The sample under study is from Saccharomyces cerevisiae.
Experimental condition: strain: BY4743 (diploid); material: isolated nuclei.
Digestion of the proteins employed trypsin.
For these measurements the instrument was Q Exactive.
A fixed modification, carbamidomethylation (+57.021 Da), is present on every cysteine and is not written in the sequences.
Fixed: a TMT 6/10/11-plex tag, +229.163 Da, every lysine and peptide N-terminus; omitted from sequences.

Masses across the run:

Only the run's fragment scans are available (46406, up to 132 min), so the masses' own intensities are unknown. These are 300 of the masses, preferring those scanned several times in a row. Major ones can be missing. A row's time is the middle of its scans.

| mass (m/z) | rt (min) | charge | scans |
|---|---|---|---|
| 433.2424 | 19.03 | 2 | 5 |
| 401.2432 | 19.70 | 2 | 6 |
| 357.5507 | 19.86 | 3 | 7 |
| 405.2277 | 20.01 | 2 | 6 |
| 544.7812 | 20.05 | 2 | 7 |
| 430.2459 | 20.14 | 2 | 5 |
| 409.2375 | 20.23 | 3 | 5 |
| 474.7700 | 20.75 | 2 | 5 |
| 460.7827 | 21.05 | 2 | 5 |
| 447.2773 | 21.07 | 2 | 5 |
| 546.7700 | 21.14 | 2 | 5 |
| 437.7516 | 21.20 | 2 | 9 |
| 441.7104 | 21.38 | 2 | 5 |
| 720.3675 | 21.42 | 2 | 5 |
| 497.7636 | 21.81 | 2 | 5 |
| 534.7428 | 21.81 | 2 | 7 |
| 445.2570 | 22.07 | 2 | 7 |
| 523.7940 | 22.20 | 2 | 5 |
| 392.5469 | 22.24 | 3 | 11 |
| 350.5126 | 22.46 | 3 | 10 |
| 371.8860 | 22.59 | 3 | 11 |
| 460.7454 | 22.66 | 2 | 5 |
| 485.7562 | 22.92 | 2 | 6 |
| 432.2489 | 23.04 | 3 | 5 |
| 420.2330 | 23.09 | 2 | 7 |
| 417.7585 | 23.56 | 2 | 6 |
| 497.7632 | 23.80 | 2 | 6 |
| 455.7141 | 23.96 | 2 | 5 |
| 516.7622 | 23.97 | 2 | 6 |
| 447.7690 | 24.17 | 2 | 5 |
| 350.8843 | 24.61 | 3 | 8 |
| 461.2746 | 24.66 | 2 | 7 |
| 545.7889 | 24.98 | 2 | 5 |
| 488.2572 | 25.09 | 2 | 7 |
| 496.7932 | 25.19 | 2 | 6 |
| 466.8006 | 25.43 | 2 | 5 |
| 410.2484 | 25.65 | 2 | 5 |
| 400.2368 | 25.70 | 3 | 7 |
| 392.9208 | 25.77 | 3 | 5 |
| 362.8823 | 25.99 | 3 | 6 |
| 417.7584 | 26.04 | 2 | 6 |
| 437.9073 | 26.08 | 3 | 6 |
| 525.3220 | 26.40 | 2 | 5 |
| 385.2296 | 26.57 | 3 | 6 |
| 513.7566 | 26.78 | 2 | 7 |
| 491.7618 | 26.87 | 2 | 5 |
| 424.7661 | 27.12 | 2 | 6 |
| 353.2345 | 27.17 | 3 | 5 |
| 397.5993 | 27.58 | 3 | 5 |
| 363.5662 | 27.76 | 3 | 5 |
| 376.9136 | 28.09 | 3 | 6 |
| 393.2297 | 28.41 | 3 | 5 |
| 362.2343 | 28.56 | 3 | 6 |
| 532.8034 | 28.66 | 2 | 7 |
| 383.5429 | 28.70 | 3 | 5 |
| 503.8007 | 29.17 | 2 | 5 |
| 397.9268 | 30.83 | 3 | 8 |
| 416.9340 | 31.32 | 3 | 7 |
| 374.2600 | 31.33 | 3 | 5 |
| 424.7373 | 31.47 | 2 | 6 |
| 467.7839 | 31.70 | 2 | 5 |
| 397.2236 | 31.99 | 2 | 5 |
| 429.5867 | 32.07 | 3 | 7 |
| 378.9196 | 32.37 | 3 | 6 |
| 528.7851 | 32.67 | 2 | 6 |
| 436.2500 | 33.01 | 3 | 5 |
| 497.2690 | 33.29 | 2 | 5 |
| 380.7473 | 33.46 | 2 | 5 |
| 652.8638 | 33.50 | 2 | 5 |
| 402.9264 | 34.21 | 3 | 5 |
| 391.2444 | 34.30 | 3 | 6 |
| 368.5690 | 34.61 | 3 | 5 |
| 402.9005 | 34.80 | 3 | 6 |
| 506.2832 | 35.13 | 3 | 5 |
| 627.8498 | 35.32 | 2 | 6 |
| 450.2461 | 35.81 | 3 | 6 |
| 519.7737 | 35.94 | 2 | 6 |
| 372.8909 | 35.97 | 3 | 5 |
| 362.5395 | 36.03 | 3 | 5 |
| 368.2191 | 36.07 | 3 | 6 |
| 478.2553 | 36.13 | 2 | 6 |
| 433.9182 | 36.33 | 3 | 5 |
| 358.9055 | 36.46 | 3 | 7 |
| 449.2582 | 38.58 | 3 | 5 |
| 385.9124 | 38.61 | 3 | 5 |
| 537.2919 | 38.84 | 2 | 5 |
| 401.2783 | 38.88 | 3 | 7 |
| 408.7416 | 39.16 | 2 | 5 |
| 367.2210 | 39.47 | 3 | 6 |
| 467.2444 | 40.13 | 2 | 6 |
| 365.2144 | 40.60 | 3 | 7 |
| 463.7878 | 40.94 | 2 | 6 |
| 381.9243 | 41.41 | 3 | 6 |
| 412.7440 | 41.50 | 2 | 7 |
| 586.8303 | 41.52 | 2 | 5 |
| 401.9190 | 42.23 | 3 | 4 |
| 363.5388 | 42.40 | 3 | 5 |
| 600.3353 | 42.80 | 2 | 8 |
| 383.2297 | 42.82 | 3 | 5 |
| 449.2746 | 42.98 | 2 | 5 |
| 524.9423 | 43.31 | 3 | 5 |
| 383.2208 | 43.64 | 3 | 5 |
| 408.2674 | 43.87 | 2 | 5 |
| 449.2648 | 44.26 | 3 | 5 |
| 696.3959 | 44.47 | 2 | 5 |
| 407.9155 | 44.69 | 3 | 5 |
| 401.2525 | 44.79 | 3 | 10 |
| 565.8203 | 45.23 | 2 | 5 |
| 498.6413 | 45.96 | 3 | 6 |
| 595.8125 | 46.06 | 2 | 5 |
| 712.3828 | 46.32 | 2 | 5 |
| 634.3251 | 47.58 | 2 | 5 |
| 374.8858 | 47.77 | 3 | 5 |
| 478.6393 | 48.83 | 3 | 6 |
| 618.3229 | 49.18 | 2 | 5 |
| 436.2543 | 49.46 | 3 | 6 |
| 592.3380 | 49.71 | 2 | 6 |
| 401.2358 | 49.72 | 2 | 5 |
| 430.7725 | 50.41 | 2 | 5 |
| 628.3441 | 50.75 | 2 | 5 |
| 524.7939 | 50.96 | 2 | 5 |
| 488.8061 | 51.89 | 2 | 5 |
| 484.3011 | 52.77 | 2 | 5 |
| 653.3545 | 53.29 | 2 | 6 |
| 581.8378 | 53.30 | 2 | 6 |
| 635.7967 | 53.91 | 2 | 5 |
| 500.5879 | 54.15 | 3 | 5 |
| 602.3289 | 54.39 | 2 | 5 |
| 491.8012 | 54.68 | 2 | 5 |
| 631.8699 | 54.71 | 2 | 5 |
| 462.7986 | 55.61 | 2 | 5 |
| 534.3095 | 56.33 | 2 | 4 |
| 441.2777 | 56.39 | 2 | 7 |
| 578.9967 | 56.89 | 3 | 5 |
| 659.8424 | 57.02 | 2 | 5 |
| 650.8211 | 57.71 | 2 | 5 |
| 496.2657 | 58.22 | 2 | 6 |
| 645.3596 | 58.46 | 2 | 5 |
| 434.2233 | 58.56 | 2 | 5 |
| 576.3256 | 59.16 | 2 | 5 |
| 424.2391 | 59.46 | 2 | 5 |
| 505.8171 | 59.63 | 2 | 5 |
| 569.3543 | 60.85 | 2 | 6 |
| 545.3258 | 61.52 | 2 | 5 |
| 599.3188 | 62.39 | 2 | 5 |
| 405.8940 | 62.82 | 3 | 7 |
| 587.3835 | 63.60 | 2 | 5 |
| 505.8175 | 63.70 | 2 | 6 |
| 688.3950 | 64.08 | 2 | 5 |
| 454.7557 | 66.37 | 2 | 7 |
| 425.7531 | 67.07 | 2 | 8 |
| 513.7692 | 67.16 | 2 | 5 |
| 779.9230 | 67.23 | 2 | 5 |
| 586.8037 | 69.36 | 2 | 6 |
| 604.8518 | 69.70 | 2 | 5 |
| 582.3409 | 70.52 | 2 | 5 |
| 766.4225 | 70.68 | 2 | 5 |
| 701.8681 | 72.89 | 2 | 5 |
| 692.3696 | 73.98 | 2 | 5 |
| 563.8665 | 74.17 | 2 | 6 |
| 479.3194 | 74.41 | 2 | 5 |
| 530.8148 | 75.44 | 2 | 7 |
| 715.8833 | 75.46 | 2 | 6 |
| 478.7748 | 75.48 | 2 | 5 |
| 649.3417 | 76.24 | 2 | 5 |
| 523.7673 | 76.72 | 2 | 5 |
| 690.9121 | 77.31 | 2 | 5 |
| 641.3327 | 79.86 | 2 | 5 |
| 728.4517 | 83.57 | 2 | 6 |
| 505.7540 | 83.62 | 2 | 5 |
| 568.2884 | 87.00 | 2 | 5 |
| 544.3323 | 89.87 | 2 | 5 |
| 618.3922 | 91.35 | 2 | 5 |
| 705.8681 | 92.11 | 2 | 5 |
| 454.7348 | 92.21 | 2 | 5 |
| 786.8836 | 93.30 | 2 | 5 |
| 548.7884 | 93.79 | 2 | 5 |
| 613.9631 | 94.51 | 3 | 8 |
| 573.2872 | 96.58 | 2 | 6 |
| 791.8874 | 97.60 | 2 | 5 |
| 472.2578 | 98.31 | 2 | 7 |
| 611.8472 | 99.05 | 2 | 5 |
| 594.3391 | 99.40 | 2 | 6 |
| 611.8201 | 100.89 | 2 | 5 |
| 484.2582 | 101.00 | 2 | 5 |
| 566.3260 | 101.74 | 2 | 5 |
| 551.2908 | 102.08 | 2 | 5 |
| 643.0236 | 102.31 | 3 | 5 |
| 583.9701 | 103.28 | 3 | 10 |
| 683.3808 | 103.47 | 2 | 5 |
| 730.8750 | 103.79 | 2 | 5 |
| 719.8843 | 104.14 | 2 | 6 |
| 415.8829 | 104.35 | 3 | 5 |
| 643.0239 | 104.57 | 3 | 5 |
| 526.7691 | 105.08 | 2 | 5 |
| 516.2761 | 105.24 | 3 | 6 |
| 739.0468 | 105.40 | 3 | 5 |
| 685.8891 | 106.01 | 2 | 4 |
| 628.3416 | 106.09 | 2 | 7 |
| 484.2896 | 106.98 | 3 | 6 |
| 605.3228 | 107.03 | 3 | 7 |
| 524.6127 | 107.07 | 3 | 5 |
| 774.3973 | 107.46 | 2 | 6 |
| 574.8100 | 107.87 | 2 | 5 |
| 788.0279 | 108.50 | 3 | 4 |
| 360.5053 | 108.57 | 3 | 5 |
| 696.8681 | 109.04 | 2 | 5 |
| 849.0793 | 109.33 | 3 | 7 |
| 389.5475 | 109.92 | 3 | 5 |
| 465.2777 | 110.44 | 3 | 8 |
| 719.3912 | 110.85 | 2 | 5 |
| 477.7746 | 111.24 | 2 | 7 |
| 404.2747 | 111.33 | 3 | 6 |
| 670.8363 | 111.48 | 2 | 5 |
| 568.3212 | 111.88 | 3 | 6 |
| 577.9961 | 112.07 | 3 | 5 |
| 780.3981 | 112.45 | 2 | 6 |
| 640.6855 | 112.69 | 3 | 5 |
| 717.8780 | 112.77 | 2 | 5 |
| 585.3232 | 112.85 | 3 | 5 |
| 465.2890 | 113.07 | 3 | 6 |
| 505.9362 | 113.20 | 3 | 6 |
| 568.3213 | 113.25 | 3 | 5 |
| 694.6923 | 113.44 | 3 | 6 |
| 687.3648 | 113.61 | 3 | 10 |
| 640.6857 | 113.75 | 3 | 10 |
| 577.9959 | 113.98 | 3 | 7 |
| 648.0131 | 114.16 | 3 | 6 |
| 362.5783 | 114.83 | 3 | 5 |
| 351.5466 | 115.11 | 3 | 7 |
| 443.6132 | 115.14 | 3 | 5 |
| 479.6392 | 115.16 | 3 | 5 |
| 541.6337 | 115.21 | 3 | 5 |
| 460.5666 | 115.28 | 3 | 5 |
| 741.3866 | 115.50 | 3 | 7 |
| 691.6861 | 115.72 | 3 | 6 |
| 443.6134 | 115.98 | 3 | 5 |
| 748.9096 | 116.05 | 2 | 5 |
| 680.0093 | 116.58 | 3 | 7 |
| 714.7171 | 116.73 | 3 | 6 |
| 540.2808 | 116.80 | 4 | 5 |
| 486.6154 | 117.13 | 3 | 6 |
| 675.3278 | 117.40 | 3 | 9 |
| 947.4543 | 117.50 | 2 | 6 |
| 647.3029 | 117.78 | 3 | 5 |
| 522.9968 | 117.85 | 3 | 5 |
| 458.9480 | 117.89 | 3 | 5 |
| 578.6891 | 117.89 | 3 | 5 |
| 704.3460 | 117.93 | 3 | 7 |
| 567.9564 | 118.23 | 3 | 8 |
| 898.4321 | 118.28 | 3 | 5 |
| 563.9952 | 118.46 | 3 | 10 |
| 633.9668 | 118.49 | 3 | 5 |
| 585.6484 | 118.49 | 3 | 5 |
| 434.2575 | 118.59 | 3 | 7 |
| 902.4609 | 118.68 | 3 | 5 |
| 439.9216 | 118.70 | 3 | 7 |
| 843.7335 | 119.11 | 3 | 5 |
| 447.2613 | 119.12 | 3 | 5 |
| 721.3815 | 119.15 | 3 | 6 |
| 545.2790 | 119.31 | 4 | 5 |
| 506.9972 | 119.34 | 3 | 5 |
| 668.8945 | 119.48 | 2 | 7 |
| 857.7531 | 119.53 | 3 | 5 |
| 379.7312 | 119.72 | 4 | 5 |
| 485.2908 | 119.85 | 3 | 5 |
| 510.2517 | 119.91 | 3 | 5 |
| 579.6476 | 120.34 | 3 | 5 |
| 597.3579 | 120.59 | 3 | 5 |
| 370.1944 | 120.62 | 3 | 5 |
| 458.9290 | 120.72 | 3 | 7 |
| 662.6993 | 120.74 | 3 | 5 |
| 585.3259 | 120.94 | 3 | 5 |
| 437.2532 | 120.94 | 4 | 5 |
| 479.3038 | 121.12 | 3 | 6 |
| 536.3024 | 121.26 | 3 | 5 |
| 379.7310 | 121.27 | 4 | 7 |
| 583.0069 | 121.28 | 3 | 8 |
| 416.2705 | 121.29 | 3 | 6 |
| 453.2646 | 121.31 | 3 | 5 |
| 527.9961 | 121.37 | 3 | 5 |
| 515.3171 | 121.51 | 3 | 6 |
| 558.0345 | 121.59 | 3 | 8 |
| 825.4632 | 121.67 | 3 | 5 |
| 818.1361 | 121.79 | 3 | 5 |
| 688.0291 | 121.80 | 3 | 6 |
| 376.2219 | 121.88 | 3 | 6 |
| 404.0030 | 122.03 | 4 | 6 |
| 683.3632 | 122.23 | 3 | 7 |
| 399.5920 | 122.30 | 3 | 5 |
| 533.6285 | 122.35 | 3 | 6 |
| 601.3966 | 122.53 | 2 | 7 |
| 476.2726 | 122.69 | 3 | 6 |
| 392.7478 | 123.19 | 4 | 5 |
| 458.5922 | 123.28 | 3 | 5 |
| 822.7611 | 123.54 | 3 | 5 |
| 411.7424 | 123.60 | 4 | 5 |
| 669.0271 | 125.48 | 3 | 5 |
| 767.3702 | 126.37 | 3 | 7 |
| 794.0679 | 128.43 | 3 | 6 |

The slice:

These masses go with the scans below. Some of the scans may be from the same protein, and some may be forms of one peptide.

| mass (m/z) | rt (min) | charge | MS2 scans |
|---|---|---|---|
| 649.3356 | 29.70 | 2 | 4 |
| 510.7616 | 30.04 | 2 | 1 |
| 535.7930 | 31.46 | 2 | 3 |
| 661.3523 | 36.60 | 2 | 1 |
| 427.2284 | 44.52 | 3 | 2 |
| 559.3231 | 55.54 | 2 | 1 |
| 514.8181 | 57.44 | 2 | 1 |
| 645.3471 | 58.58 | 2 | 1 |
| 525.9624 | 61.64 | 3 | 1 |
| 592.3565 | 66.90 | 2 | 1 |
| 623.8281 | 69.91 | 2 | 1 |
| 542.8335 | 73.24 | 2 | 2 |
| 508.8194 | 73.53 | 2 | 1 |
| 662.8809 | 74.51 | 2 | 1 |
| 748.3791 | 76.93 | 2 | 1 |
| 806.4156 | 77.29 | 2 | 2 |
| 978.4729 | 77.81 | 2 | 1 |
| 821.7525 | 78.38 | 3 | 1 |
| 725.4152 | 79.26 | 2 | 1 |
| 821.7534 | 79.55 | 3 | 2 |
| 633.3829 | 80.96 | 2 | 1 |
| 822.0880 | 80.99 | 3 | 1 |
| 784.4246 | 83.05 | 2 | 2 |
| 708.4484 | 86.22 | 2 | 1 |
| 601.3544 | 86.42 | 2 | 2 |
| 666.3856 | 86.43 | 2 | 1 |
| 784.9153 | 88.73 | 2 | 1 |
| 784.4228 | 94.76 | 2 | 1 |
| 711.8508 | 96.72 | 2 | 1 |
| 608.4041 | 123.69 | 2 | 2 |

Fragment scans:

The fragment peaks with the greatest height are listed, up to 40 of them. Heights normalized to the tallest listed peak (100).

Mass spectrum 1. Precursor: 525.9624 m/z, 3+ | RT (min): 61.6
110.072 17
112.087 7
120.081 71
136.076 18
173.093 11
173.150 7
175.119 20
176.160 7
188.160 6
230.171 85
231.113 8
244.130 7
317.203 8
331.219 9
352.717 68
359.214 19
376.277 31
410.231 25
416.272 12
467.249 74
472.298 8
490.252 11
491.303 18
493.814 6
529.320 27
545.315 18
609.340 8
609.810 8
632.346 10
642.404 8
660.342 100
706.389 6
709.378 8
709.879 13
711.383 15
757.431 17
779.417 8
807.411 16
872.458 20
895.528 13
Peak assignments:
y1 +K	376.28
y2 +D	491.30
y4++ +GR	352.72
y5++ +D	410.23
y9++	609.34
b1 +E	359.21
b2 +L	472.30
b3 +G	529.32
b4 +I	642.40
b5 +D	757.43
b6 +D	872.46
a1	331.22
immonium R-NH3	112.09
tag ion	230.17
Putative peptide: ELGIDDGRDK
Conf.: near certain, 99%
Protein: Lon protease homolog, mitochondrial (PIM1, P36775)

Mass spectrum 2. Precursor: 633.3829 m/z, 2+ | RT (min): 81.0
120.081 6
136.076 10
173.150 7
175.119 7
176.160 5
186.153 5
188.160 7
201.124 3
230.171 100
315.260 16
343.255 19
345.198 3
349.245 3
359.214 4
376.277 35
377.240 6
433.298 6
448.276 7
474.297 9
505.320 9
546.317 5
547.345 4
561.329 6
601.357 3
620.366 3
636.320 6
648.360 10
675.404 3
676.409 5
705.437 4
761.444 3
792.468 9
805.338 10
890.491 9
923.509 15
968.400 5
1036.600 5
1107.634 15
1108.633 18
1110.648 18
Peak assignments:
y1 +K	376.28
y2 +E	505.32
y4 +SI	705.44
y5 +S	792.47
y6 +M	923.51
b1 +I	343.26
b2 +M	474.30
b3 +S	561.33
b4 +S	648.36
b5 +I	761.44
b6 +E	890.49
a1	315.26
a4	620.37
tag ion	230.17
Putative peptide: IMSSIEK
Conf.: near certain, 99%
Protein: External NADH-ubiquinone oxidoreductase 1, mitochondrial (NDE1, P40215)

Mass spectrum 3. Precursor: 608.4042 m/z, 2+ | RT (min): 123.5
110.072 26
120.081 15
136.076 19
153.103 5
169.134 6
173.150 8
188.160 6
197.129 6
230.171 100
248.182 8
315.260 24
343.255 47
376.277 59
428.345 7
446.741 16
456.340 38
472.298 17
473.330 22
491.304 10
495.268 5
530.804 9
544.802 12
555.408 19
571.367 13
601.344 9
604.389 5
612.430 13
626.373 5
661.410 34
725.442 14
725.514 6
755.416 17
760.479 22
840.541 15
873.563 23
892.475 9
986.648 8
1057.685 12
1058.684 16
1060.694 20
Peak assignments:
y1 +K	376.28
y2 +D	491.30
y3 +L	604.39
y4 +G	661.41
y5 +V	760.48
y6 +L	873.56
b1 +L	343.26
b2 +L	456.34
b3 +V	555.41
b4 +G	612.43
b5 +L	725.51
b6 +D	840.54
a1	315.26
a2	428.35
tag ion	230.17
Putative peptide: LLVGLDK
Conf.: near certain, 99%
Protein: Small ribosomal subunit protein uS9A (RPS16A, P0CX51)

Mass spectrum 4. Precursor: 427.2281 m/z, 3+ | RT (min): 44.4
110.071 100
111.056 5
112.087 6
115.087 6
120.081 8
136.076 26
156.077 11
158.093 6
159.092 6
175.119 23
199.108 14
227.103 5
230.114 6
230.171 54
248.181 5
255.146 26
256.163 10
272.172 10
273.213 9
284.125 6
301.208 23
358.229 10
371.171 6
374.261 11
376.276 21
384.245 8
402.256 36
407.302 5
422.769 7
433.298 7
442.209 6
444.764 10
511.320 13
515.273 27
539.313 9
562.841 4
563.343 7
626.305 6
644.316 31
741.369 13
Peak assignments:
y1 +R	175.12
y2 +P	272.17
y4 +GW	515.27
y5 +E	644.32
y6 +P	741.37
b1 +A	301.21
b2 +T	402.26
b3 +H	539.31
y1-NH3	158.09
y2-NH3	255.15
y5-H2O	626.31
b2-H2O	384.25
a1	273.21
a2	374.26
a3	511.32
int(PE-CO)	199.11
int(PE)	227.10
int(PEG)	284.13
immonium H	110.07
immonium R-NH3	112.09
immonium W	159.09
tag ion	230.17
Putative peptide: ATHPEGWPR
Conf.: near certain, 99%
Protein: Medium-chain fatty acid ethyl ester synthase/esterase 2 (EHT1, P38295)

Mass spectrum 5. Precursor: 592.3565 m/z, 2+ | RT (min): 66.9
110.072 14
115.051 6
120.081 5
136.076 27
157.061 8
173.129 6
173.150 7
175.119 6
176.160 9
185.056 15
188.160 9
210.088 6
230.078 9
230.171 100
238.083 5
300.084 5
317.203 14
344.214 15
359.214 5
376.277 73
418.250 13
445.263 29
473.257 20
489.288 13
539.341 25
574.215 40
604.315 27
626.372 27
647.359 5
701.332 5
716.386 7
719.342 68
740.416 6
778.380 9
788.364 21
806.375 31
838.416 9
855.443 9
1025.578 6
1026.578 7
Peak assignments: no assignments
Putative peptide: unidentified

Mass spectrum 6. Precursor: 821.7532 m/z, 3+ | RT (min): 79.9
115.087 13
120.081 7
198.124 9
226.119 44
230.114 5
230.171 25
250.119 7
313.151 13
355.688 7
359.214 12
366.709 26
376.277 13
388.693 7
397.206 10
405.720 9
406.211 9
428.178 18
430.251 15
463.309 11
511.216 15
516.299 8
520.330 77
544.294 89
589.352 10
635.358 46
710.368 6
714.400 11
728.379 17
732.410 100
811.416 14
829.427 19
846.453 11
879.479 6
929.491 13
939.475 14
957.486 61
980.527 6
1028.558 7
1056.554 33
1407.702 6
Peak assignments:
y1 +K	376.28
y2 +S	463.31
y3 +G	520.33
y4 +N[Deamidated]	635.36
y5 +P	732.41
y5++	366.71
y6 +F	879.48
y7 +T	980.53
y11	1407.70
b1 +E	359.21
b2 +A	430.25
b3 +N	544.29
b5 +PS	728.38
b6 +T	829.43
b7 +Q	957.49
b8 +V	1056.55
y5-H2O	714.40
b5-H2O	710.37
b6-H2O	811.42
b7-H2O	939.48
a3	516.30
a7	929.49
a8	1028.56
int(PQ-CO)	198.12
int(PQ)	226.12
int(TQ)	230.11
int(PQS)	313.15
int(PQSD)	428.18
immonium F	120.08
tag ion	230.17
Putative peptide: EANPSTQVPQSDTFPN[Deamidated]GSK
Conf.: near certain, 99%
Protein: External NADH-ubiquinone oxidoreductase 1, mitochondrial (NDE1, P40215)

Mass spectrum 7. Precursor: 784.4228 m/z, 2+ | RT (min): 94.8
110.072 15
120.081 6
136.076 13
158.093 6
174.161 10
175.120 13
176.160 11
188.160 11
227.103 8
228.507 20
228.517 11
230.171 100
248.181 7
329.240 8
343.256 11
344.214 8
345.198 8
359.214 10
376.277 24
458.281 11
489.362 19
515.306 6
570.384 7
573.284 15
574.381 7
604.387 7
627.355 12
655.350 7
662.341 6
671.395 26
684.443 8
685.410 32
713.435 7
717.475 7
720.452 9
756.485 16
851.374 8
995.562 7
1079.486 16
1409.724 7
Peak assignments:
y1 +K	376.28
y2 +L	489.36
y3 +D	604.39
y4 +L	717.48
y6 +YD	995.56
b1 +N	344.21
b3 +ND	573.28
b5 +YD	851.37
b7 +LD	1079.49
immonium Y	136.08
tag ion	230.17
Putative peptide: NNDYDLDLK
Conf.: near certain, 99%
Protein: External NADH-ubiquinone oxidoreductase 1, mitochondrial (NDE1, P40215)

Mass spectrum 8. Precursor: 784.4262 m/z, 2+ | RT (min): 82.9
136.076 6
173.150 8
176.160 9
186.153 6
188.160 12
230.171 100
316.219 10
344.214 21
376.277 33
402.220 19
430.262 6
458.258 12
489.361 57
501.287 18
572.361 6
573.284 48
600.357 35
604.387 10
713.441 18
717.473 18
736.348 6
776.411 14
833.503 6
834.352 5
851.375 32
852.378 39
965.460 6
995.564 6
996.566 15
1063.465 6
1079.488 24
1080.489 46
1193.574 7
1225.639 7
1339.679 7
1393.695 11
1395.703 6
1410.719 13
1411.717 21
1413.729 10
The same precursor as scan 7, but 12 min earlier. The peaks in common include scan 7's b3, b5, b7, y1, y2, y3, y4 and y6.
Peak assignments:
y1 +K	376.28
y2 +L	489.36
y3 +D	604.39
y4 +L	717.47
y6 +YD	995.56
b1 +N	344.21
b2 +N	458.26
b3 +D	573.28
b4 +Y	736.35
b5 +D	851.38
b7 +LD	1079.49
b5-NH3	834.35
a1	316.22
a2	430.26
immonium Y	136.08
tag ion	230.17
Putative peptide: NNDYDLDLK
Conf.: near certain, 99%
Protein: External NADH-ubiquinone oxidoreductase 1, mitochondrial (NDE1, P40215)

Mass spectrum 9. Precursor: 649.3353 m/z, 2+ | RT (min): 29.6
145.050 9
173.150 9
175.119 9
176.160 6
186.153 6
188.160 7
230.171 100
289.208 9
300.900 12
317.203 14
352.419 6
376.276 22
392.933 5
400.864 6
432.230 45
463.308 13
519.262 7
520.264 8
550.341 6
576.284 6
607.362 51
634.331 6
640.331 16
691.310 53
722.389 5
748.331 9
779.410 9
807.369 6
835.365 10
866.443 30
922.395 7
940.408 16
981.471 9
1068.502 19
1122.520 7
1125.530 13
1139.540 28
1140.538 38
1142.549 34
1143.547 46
Peak assignments:
y1 +K	376.28
y2 +S	463.31
y3 +S	550.34
y4 +G	607.36
y5 +D	722.39
y6 +G	779.41
y7 +S	866.44
y8 +D	981.47
b1 +S	317.20
b2 +D	432.23
b3 +S	519.26
b4 +G	576.28
b5 +D	691.31
b6 +G	748.33
b7 +S	835.37
b8 +S	922.40
a1	289.21
a7	807.37
parent-H2O++	640.33
tag ion	230.17
Putative peptide: SDSGDGSSK
Conf.: near certain, 99%
Protein: Lon protease homolog, mitochondrial (PIM1, P36775)

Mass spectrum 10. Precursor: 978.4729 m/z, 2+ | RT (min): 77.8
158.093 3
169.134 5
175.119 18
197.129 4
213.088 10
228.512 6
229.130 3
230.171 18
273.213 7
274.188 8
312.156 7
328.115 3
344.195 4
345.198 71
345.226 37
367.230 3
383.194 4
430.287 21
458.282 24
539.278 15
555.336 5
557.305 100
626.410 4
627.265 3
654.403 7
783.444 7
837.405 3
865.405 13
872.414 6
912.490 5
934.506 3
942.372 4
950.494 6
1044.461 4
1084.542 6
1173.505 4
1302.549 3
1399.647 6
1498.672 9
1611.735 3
Peak assignments:
y1 +R	175.12
y3 +VA	345.23
y5 +PD	557.31
y8 +EAD	872.41
y10 +GD	1044.46
y11 +E	1173.51
y12 +E	1302.55
y14 +PV	1498.67
b1 +D	345.20
b2 +I	458.28
b3 +P	555.34
b4 +V	654.40
b5 +E	783.44
b6 +E	912.49
b8 +GD	1084.54
b11 +EAD	1399.65
b13 +PD	1611.74
y1-NH3	158.09
y2-NH3	229.13
a2	430.29
a4	626.41
int(PV-CO)	169.13
int(PV)	197.13
int(DP)	213.09
int(PDV)	312.16
int(DPD)	328.12
int(PDVA)	383.19
int(PVEEGD)	627.27
tag ion	230.17
Putative peptide: DIPVEEGDEADPDVAR
Conf.: near certain, 99%
Protein: Periodic tryptophan protein 1 (PWP1, P21304)

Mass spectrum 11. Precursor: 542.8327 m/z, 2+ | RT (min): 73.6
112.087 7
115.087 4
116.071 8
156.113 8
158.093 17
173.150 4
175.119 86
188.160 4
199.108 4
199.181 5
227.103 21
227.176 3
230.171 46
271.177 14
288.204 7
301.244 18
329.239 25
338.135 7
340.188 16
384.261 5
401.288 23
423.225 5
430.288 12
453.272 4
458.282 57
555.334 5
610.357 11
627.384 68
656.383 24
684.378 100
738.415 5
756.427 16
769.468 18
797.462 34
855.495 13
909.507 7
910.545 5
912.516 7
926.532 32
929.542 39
Peak assignments:
y1 +R	175.12
y2 +L	288.20
y3 +I	401.29
y5 +PE	627.38
y6 +E	756.43
b1 +V	329.24
b2 +E	458.28
b3 +P	555.33
b4 +E	684.38
b5 +I	797.46
b6 +L	910.55
y1-NH3	158.09
y2-NH3	271.18
y3-NH3	384.26
y5-NH3	610.36
y6-H2O	738.42
a1	301.24
a2	430.29
a4	656.38
a5	769.47
int(EP-CO)	199.11
int(IL-CO)	199.18
int(EP)	227.10
int(IL)	227.18
int(PEI)	340.19
int(PEIL)	453.27
immonium R-NH3	112.09
tag ion	230.17
Putative peptide: VEPEILR
Conf.: near certain, 99%
Protein: Small ribosomal subunit protein uS9A (RPS16A, P0CX51)

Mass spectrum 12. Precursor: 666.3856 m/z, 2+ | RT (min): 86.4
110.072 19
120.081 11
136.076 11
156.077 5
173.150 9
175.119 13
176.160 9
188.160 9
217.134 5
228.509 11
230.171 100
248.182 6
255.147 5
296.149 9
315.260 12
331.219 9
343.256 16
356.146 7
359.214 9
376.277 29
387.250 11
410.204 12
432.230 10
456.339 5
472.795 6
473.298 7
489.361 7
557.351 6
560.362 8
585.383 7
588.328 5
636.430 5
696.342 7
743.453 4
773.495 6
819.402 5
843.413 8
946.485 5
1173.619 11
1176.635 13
Peak assignments:
y1 +K	376.28
y2 +L	489.36
y3 +F	636.43
b1 +E	359.21
b4 +YSS	696.34
b5 +F	843.41
a1	331.22
immonium F	120.08
immonium Y	136.08
tag ion	230.17
Putative peptide: EYSSFLK
Conf.: very likely, 95%
Protein: External NADH-ubiquinone oxidoreductase 1, mitochondrial (NDE1, P40215)

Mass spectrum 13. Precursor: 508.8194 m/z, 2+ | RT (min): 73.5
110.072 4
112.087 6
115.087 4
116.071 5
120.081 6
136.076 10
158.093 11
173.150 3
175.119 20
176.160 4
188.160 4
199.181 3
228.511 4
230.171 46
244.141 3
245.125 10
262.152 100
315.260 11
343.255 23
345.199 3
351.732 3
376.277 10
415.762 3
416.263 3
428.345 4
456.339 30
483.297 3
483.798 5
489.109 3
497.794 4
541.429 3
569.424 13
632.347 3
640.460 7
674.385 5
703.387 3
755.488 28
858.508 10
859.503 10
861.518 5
Peak assignments:
y1 +R	175.12
y2 +S	262.15
y6	674.39
b1 +L	343.26
b2 +L	456.34
b3 +I	569.42
b4 +A	640.46
b5 +D	755.49
y1-NH3	158.09
y2-H2O	244.14
y2-NH3	245.13
a1	315.26
a2	428.35
a3	541.43
immonium R-NH3	112.09
tag ion	230.17
Putative peptide: LLIADSR
Conf.: near certain, 99%
Protein: Small ribosomal subunit protein uS9A (RPS16A, P0CX51)

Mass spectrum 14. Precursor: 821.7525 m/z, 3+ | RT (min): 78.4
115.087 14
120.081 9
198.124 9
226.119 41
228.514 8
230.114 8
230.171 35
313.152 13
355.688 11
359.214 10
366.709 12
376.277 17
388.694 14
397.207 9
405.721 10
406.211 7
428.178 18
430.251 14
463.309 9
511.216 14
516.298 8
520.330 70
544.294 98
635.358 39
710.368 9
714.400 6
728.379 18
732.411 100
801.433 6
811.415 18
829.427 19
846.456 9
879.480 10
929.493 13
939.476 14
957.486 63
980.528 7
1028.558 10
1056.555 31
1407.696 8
The same precursor as scan 6, but 2 min earlier. The peaks in common include that scan's y2, y3, y4, y5, y5++, y6, y7 and y11.
Peak assignments:
y1 +K	376.28
y2 +S	463.31
y3 +G	520.33
y4 +N[Deamidated]	635.36
y5 +P	732.41
y5++	366.71
y6 +F	879.48
y7 +T	980.53
y11	1407.70
b1 +E	359.21
b2 +A	430.25
b3 +N	544.29
b5 +PS	728.38
b6 +T	829.43
b7 +Q	957.49
b8 +V	1056.56
y5-H2O	714.40
b5-H2O	710.37
b6-H2O	811.42
b7-H2O	939.48
a3	516.30
a6	801.43
a7	929.49
a8	1028.56
int(PQ-CO)	198.12
int(PQ)	226.12
int(TQ)	230.11
int(PQS)	313.15
int(PQSD)	428.18
immonium F	120.08
tag ion	230.17
Putative peptide: EANPSTQVPQSDTFPN[Deamidated]GSK
Conf.: near certain, 99%
Protein: External NADH-ubiquinone oxidoreductase 1, mitochondrial (NDE1, P40215)

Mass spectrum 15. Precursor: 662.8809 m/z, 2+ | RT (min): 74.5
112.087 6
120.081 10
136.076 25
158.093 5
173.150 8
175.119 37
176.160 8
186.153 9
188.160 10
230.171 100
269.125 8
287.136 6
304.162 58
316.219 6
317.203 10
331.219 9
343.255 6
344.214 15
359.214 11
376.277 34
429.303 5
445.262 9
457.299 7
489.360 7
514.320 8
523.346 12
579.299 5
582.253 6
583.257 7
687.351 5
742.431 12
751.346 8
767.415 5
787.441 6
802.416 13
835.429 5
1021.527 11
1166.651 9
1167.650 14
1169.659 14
Peak assignments:
y1 +K	376.28
y2 +F	523.35
y4 +ED	767.42
b1 +S	317.20
b2 +Q	445.26
b5 +IED	802.42
immonium F	120.08
tag ion	230.17
Putative peptide: SQIEDFK
Conf.: likely, 65%
Competing matches: SQLDEFK, long shot, 30%
Protein: External NADH-ubiquinone oxidoreductase 1, mitochondrial (NDE1, P40215), if the peptide is right

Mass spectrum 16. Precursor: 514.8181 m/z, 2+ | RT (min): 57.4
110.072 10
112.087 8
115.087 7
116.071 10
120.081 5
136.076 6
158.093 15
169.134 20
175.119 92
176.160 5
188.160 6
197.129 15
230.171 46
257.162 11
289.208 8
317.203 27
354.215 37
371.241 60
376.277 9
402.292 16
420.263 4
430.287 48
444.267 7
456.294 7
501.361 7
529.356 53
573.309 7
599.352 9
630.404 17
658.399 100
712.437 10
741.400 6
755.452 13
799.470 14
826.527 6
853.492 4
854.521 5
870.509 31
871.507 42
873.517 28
Peak assignments:
y1 +R	175.12
y3 +PV	371.24
y5 +VE	599.35
y6 +I	712.44
b1 +S	317.20
b2 +I	430.29
b3 +V	529.36
b4 +E	658.40
b5 +P	755.45
b6 +V	854.52
y1-NH3	158.09
y2-NH3	257.16
y3-NH3	354.22
a1	289.21
a2	402.29
a3	501.36
a4	630.40
a6	826.53
int(PV-CO)	169.13
int(PV)	197.13
immonium R-NH3	112.09
tag ion	230.17
Putative peptide: SIVEPVR
Conf.: near certain, 99%
Protein: External NADH-ubiquinone oxidoreductase 1, mitochondrial (NDE1, P40215) (or a close relative)

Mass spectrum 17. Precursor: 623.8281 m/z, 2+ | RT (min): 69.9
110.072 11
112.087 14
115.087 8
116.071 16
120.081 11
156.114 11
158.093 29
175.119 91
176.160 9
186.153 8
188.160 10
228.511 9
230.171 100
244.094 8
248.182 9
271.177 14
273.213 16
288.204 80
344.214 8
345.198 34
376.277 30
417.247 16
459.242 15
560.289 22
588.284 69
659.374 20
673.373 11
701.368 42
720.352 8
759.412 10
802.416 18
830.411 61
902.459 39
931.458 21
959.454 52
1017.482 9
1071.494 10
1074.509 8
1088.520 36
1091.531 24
Peak assignments:
y1 +R	175.12
y2 +L	288.20
y3 +E	417.25
y5 +LE	659.37
y7 +NE	902.46
b1 +D	345.20
b2 +N	459.24
b3 +E	588.28
b4 +L	701.37
b5 +E	830.41
b6 +E	959.45
y1-NH3	158.09
y2-NH3	271.18
a3	560.29
a4	673.37
a5	802.42
a6	931.46
int(NE)	244.09
immonium R-NH3	112.09
tag ion	230.17
Putative peptide: DNELEELR
Conf.: near certain, 99%
Protein: Medium-chain fatty acid ethyl ester synthase/esterase 2 (EHT1, P38295)

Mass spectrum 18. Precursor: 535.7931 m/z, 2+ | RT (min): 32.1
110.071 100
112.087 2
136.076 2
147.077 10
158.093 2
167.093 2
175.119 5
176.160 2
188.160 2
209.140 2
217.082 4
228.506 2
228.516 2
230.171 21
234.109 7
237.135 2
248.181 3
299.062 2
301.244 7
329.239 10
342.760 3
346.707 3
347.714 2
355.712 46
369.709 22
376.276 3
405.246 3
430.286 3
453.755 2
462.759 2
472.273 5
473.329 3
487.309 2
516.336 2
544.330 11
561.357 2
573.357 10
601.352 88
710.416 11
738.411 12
Peak assignments:
y1 +Q	147.08
y2 +S	234.11
b1 +V	329.24
b2 +T	430.29
b3 +G	487.31
b4 +G	544.33
b5 +G	601.35
b6 +H	738.41
b6++	369.71
b8++ +VS	462.76
y2-NH3	217.08
b8-H2O++	453.76
a1	301.24
a4	516.34
a5	573.36
a6	710.42
int(HV-CO)	209.14
int(HV)	237.14
immonium H	110.07
tag ion	230.17
Putative peptide: VTGGGHVSQ
Conf.: near certain, 99%
Protein: Small ribosomal subunit protein uS9A (RPS16A, P0CX51)

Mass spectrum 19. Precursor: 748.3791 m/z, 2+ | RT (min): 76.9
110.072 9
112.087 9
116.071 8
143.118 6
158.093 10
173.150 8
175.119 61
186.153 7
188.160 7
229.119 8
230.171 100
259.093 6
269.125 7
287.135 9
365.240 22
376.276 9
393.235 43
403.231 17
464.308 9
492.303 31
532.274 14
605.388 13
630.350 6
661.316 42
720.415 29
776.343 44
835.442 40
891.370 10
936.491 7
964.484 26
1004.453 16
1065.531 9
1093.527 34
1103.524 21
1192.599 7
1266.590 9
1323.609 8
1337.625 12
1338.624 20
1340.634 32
Peak assignments:
y1 +R	175.12
y3 +VE	403.23
y4 +E	532.27
y5 +E	661.32
y6 +D	776.34
y7 +D	891.37
y8 +L	1004.45
y9 +V	1103.52
b1 +Y	393.24
b2 +V	492.30
b3 +L	605.39
b4 +D	720.42
b5 +D	835.44
b6 +E	964.48
b7 +E	1093.53
b8 +V	1192.60
y1-NH3	158.09
y2-NH3	287.14
a1	365.24
a2	464.31
a6	936.49
a7	1065.53
int(LD)	229.12
int(EE)	259.09
immonium R-NH3	112.09
tag ion	230.17
Putative peptide: YVLDDEEVER
Conf.: near certain, 99%
Protein: Periodic tryptophan protein 1 (PWP1, P21304)

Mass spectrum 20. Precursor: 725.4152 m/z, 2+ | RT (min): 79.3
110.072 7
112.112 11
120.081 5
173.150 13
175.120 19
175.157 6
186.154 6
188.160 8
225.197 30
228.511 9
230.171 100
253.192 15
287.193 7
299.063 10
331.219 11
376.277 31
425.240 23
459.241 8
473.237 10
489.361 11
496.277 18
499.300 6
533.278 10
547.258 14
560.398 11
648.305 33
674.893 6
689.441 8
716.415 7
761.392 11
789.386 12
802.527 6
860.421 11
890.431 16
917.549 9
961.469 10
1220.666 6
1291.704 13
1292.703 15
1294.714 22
Peak assignments:
y1 +K	376.28
y2 +L	489.36
y3 +A	560.40
y4 +E	689.44
y5 +I	802.53
y6 +D	917.55
b1 +T	331.22
b3 +SD	533.28
b4 +D	648.31
b5 +I	761.39
b6 +E	890.43
b7 +A	961.47
parent-H2O++	716.42
tag ion	230.17
Putative peptide: TSDDIEALK
Conf.: near certain, 99%
Protein: Lon protease homolog, mitochondrial (PIM1, P36775)

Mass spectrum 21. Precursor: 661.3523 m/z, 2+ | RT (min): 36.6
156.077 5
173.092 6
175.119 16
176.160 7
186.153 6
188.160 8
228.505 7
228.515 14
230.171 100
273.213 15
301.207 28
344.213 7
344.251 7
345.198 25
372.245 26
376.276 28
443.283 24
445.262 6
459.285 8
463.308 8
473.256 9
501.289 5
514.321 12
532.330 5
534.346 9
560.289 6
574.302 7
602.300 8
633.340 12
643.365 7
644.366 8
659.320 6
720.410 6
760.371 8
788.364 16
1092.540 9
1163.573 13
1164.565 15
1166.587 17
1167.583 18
Peak assignments:
y1 +K	376.28
y2 +S	463.31
y3 +A	534.35
y5 +GE	720.41
b1 +D	345.20
b2 +Q	473.26
b3 +E	602.30
b4 +G	659.32
b5 +E	788.36
a2	445.26
a3	574.30
a5	760.37
tag ion	230.17
Putative peptide: DQEGEASK
Conf.: near certain, 99%
Protein: Lon protease homolog, mitochondrial (PIM1, P36775)

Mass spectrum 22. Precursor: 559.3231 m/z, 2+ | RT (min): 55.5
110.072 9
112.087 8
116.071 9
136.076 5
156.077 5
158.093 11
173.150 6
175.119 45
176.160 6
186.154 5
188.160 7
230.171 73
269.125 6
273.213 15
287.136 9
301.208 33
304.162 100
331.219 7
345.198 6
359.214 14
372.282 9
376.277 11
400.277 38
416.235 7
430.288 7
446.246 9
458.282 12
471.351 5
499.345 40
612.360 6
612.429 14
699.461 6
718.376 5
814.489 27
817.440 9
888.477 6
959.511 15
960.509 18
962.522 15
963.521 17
Peak assignments:
y1 +R	175.12
y2 +E	304.16
y6	718.38
y7 +V	817.44
b1 +A	301.21
b2 +V	400.28
b3 +V	499.35
b4 +I	612.43
b5 +S	699.46
b6 +D	814.49
y1-NH3	158.09
y2-NH3	287.14
a1	273.21
a2	372.28
a3	471.35
immonium R-NH3	112.09
tag ion	230.17
Putative peptide: AVVISDER
Conf.: near certain, 99%
Protein: Lon protease homolog, mitochondrial (PIM1, P36775)

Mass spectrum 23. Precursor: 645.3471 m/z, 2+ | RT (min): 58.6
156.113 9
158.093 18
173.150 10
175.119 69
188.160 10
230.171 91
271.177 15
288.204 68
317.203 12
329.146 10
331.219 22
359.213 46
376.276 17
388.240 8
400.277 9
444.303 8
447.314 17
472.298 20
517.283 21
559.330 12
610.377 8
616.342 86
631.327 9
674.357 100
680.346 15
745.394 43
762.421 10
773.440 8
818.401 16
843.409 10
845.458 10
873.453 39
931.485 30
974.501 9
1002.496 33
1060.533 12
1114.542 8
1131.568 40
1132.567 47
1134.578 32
Peak assignments:
y1 +R	175.12
y2 +I	288.20
y5 +AQE	616.34
y7 +SD	818.40
y8 +I	931.49
b1 +E	359.21
b2 +I	472.30
b3 +S	559.33
b4 +D	674.36
b5 +A	745.39
b6 +Q	873.45
b7 +E	1002.50
y1-NH3	158.09
y2-NH3	271.18
a1	331.22
a2	444.30
a6	845.46
a7	974.50
int(AQE)	329.15
tag ion	230.17
Putative peptide: EISDAQEIR
Conf.: near certain, 99%
Protein: External NADH-ubiquinone oxidoreductase 1, mitochondrial (NDE1, P40215)
Probable co-eluting peptide: SAEYYAK [z=2] - y1 376.28, b2 388.24, y2 447.31, b3 517.28, y3 610.38, b4 680.35, y4 773.44, b5 843.41

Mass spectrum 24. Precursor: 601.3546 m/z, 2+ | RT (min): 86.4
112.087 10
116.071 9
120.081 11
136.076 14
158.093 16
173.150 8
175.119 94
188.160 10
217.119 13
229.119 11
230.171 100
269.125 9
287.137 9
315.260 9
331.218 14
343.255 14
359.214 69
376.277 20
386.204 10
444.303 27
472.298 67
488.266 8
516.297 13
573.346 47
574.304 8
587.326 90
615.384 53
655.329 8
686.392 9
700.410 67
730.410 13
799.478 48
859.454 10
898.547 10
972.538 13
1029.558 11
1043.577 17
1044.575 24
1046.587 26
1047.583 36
Peak assignments:
y1 +R	175.12
y5	615.38
y6 +D	730.41
y7 +E	859.45
b1 +L	343.26
b2 +E	472.30
b3 +D	587.33
b4 +I	700.41
b5 +V	799.48
b6 +V	898.55
y1-NH3	158.09
y2-NH3	287.14
y3-NH3	386.20
a1	315.26
a2	444.30
int(DI)	229.12
immonium R-NH3	112.09
tag ion	230.17
Putative peptide: LEDIVVER
Conf.: near certain, 99%
Protein: Lon protease homolog, mitochondrial (PIM1, P36775)

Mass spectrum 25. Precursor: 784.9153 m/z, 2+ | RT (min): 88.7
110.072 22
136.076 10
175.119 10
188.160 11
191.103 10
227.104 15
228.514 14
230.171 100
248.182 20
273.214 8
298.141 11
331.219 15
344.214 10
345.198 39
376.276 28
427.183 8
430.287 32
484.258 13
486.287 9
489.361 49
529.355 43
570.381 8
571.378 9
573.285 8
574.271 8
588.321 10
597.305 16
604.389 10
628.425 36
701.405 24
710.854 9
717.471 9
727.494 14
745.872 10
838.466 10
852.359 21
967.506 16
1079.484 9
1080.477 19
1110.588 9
Against scan 8, the neutral mass is about 0.98 Da heavier. Shared peaks include that scan's y1, y2, y3 and y4. Shifted by that mass: that scan's b1 to 345.20, b3 to 574.27, b5 to 852.36, b7 to 1080.48.
Peak assignments:
y1 +K	376.28
y2 +L	489.36
y3 +D	604.39
y4 +L	717.47
y7 +DYD	1110.59
b1 +N[Deamidated]	345.20
b3 +ND	574.27
b5 +YD	852.36
b7 +LD	1080.48
immonium Y	136.08
tag ion	230.17
Putative peptide: N[Deamidated]NDYDLDLK
Conf.: likely, 65%
Competing matches: NN[Deamidated]DYDLDLK, long shot, 35%
Protein: External NADH-ubiquinone oxidoreductase 1, mitochondrial (NDE1, P40215)

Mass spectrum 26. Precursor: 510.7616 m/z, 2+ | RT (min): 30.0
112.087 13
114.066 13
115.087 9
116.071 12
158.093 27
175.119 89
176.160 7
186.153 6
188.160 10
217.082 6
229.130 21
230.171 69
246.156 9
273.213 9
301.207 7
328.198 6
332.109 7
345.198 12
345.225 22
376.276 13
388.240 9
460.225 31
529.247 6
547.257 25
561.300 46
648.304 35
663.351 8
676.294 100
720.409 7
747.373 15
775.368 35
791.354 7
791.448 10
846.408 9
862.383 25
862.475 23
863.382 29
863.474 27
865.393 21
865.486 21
Peak assignments:
y1 +R	175.12
y2 +A	246.16
y3 +V	345.23
y5 +SE	561.30
b1 +D	345.20
b2 +D	460.23
b3 +S	547.26
b4 +E	676.29
b5 +V	775.37
b6 +A	846.41
y1-NH3	158.09
y2-NH3	229.13
y3-NH3	328.20
b3-H2O	529.25
a4	648.30
a5	747.37
int(SE)	217.08
int(DSE)	332.11
immonium R-NH3	112.09
tag ion	230.17
Putative peptide: DDSEVAR
Conf.: near certain, 99%
Protein: External NADH-ubiquinone oxidoreductase 1, mitochondrial (NDE1, P40215)

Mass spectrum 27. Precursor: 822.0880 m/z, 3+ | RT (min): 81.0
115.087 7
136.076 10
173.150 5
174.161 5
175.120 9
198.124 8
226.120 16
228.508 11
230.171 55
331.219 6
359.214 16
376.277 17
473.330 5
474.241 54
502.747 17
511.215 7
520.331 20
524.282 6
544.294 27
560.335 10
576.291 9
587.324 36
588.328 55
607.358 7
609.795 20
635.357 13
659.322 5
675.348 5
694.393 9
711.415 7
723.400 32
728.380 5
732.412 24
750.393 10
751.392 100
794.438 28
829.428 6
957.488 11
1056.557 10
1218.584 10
Peak assignments:
y1 +K	376.28
y3 +GS	520.33
y4 +N[Deamidated]	635.36
y5 +P	732.41
b1 +E	359.21
b3 +AN	544.29
b5 +PS	728.38
b6 +T	829.43
b7 +Q	957.49
b8 +V	1056.56
a1	331.22
tag ion	230.17
Putative peptide: EANPSTQVPQSDTFPN[Deamidated]GSK selected as M+1
Conf.: very likely, 90%
Protein: External NADH-ubiquinone oxidoreductase 1, mitochondrial (NDE1, P40215)

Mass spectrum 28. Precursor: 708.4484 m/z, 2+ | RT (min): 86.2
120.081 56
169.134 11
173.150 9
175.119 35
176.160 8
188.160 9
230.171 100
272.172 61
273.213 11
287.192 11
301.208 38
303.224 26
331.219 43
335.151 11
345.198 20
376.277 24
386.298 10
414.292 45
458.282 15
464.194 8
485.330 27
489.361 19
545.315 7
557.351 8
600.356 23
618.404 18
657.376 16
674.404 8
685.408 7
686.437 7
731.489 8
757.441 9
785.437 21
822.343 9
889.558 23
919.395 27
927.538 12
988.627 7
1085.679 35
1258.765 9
Peak assignments:
y1 +K	376.28
y2 +L	489.36
y3 +E	618.40
y4 +I	731.49
y6 +GT	889.56
y7 +V	988.63
y8 +P	1085.68
b1 +T	331.22
b5	685.41
b7 +IE	927.54
a1	303.22
tag ion	230.17
Putative peptide: TPVGTIELK
Conf.: near certain, 99%
Protein: External NADH-ubiquinone oxidoreductase 1, mitochondrial (NDE1, P40215)

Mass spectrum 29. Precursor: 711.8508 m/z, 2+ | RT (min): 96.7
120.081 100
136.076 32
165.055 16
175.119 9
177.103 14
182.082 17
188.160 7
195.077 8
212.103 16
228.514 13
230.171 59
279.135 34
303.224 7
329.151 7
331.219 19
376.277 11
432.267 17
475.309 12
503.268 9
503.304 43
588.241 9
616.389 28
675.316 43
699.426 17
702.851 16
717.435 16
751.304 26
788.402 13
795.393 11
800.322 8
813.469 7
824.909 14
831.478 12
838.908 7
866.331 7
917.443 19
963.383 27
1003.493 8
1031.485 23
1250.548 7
Peak assignments:
y1 +Y	182.08
y2 +P	279.14
b1 +T	331.22
b3 +GD	503.27
b5 +GD	675.32
b6 +I	788.40
b7 +E	917.44
b8 +N	1031.49
a1	303.22
a8	1003.49
parent-H2O++	702.85
immonium Y	136.08
tag ion	230.17
Putative peptide: TGDGDIENIPY
Conf.: near certain, 99%
Protein: External NADH-ubiquinone oxidoreductase 1, mitochondrial (NDE1, P40215)

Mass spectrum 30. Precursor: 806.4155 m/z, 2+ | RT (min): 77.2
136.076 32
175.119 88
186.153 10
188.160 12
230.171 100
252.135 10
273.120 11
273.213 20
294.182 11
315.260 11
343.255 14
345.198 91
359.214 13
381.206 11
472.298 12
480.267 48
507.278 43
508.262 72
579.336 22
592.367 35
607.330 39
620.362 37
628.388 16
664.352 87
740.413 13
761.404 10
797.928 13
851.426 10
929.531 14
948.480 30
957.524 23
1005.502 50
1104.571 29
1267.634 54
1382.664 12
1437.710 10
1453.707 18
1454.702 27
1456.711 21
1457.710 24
Peak assignments:
y1 +R	175.12
y7	851.43
y8 +P	948.48
y9 +G	1005.50
y10 +V	1104.57
y11 +Y	1267.63
b1 +D	345.20
b2 +Y	508.26
b3 +V	607.33
b4 +G	664.35
b5 +P	761.40
b7 +PV	957.52
b11	1437.71
y2-NH3	273.12
a2	480.27
a3	579.34
a7	929.53
int(GPP)	252.14
int(PPV)	294.18
immonium Y	136.08
tag ion	230.17
Putative peptide: DYVGPPVYTTDR
Conf.: near certain, 99%
Protein: Lon protease homolog, mitochondrial (PIM1, P36775)

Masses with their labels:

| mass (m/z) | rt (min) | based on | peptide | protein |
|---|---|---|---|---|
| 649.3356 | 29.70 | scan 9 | SDSGDGSSK | PIM1 |
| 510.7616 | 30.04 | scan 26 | DDSEVAR | NDE1 |
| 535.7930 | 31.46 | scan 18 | VTGGGHVSQ | RPS16A |
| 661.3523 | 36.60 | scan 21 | DQEGEASK | PIM1 |
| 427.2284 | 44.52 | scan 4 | ATHPEGWPR | EHT1 |
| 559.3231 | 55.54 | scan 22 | AVVISDER | PIM1 |
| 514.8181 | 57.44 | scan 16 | SIVEPVR | NDE1 (or a close relative) |
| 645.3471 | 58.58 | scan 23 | EISDAQEIR | NDE1 |
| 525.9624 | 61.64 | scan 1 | ELGIDDGRDK | PIM1 |
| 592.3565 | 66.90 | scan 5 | no label | - |
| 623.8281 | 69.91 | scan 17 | DNELEELR | EHT1 |
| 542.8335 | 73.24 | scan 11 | VEPEILR | RPS16A |
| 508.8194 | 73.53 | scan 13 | LLIADSR | RPS16A |
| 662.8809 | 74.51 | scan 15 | SQIEDFK (uncertain) | NDE1, if the peptide is right |
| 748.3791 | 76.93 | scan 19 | YVLDDEEVER | PWP1 |
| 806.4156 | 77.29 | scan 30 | DYVGPPVYTTDR | PIM1 |
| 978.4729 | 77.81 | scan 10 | DIPVEEGDEADPDVAR | PWP1 |
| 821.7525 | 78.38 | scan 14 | EANPSTQVPQSDTFPN[Deamidated]GSK | NDE1 |
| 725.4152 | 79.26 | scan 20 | TSDDIEALK | PIM1 |
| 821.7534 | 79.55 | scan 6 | EANPSTQVPQSDTFPN[Deamidated]GSK | NDE1 |
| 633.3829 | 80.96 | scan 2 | IMSSIEK | NDE1 |
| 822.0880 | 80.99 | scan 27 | EANPSTQVPQSDTFPN[Deamidated]GSK selected as M+1 | NDE1 |
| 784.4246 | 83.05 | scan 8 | NNDYDLDLK | NDE1 |
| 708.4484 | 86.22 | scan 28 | TPVGTIELK | NDE1 |
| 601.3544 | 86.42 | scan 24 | LEDIVVER | PIM1 |
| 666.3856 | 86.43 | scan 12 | EYSSFLK | NDE1 |
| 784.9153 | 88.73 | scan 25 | N[Deamidated]NDYDLDLK (site uncertain) | NDE1 |
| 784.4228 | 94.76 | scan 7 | NNDYDLDLK | NDE1 |
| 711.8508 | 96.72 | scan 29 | TGDGDIENIPY | NDE1 |
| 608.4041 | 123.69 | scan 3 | LLVGLDK | RPS16A |

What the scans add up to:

- Scans 1, 9, 20, 21, 22, 24 and 30: 7 peptides of Lon protease homolog, mitochondrial (PIM1, P36775). These scans cover residues 136-143, 160-168, 199-206, 326-333, 516-525, 884-892 and 908-919 of its 1133 residues.
- Scans 2, 6, 7, 8, 12, 14, 16, 23, 25, 26, 27, 28 and 29: 9 peptides of External NADH-ubiquinone oxidoreductase 1, mitochondrial (NDE1, P40215). These scans cover residues 93-111, 156-171, 206-214, 236-251, 254-260, 364-374 and 468-474 of its 560 residues. 1 of the peptides could also come from a close relative. Scan 15 may belong here too.
- Scans 3, 11, 13 and 18: 4 peptides of Small ribosomal subunit protein uS9A (RPS16A, P0CX51). These scans cover residues 39-45, 53-59, 69-77 and 116-122 of its 143 residues.
- Scans 4 and 17: 2 peptides of Medium-chain fatty acid ethyl ester synthase/esterase 2 (EHT1, P38295). These scans cover residues 136-144 and 154-161 of its 451 residues.
- Scans 10 and 19: 2 peptides of Periodic tryptophan protein 1 (PWP1, P21304). These scans cover residues 20-29 and 174-189 of its 576 residues.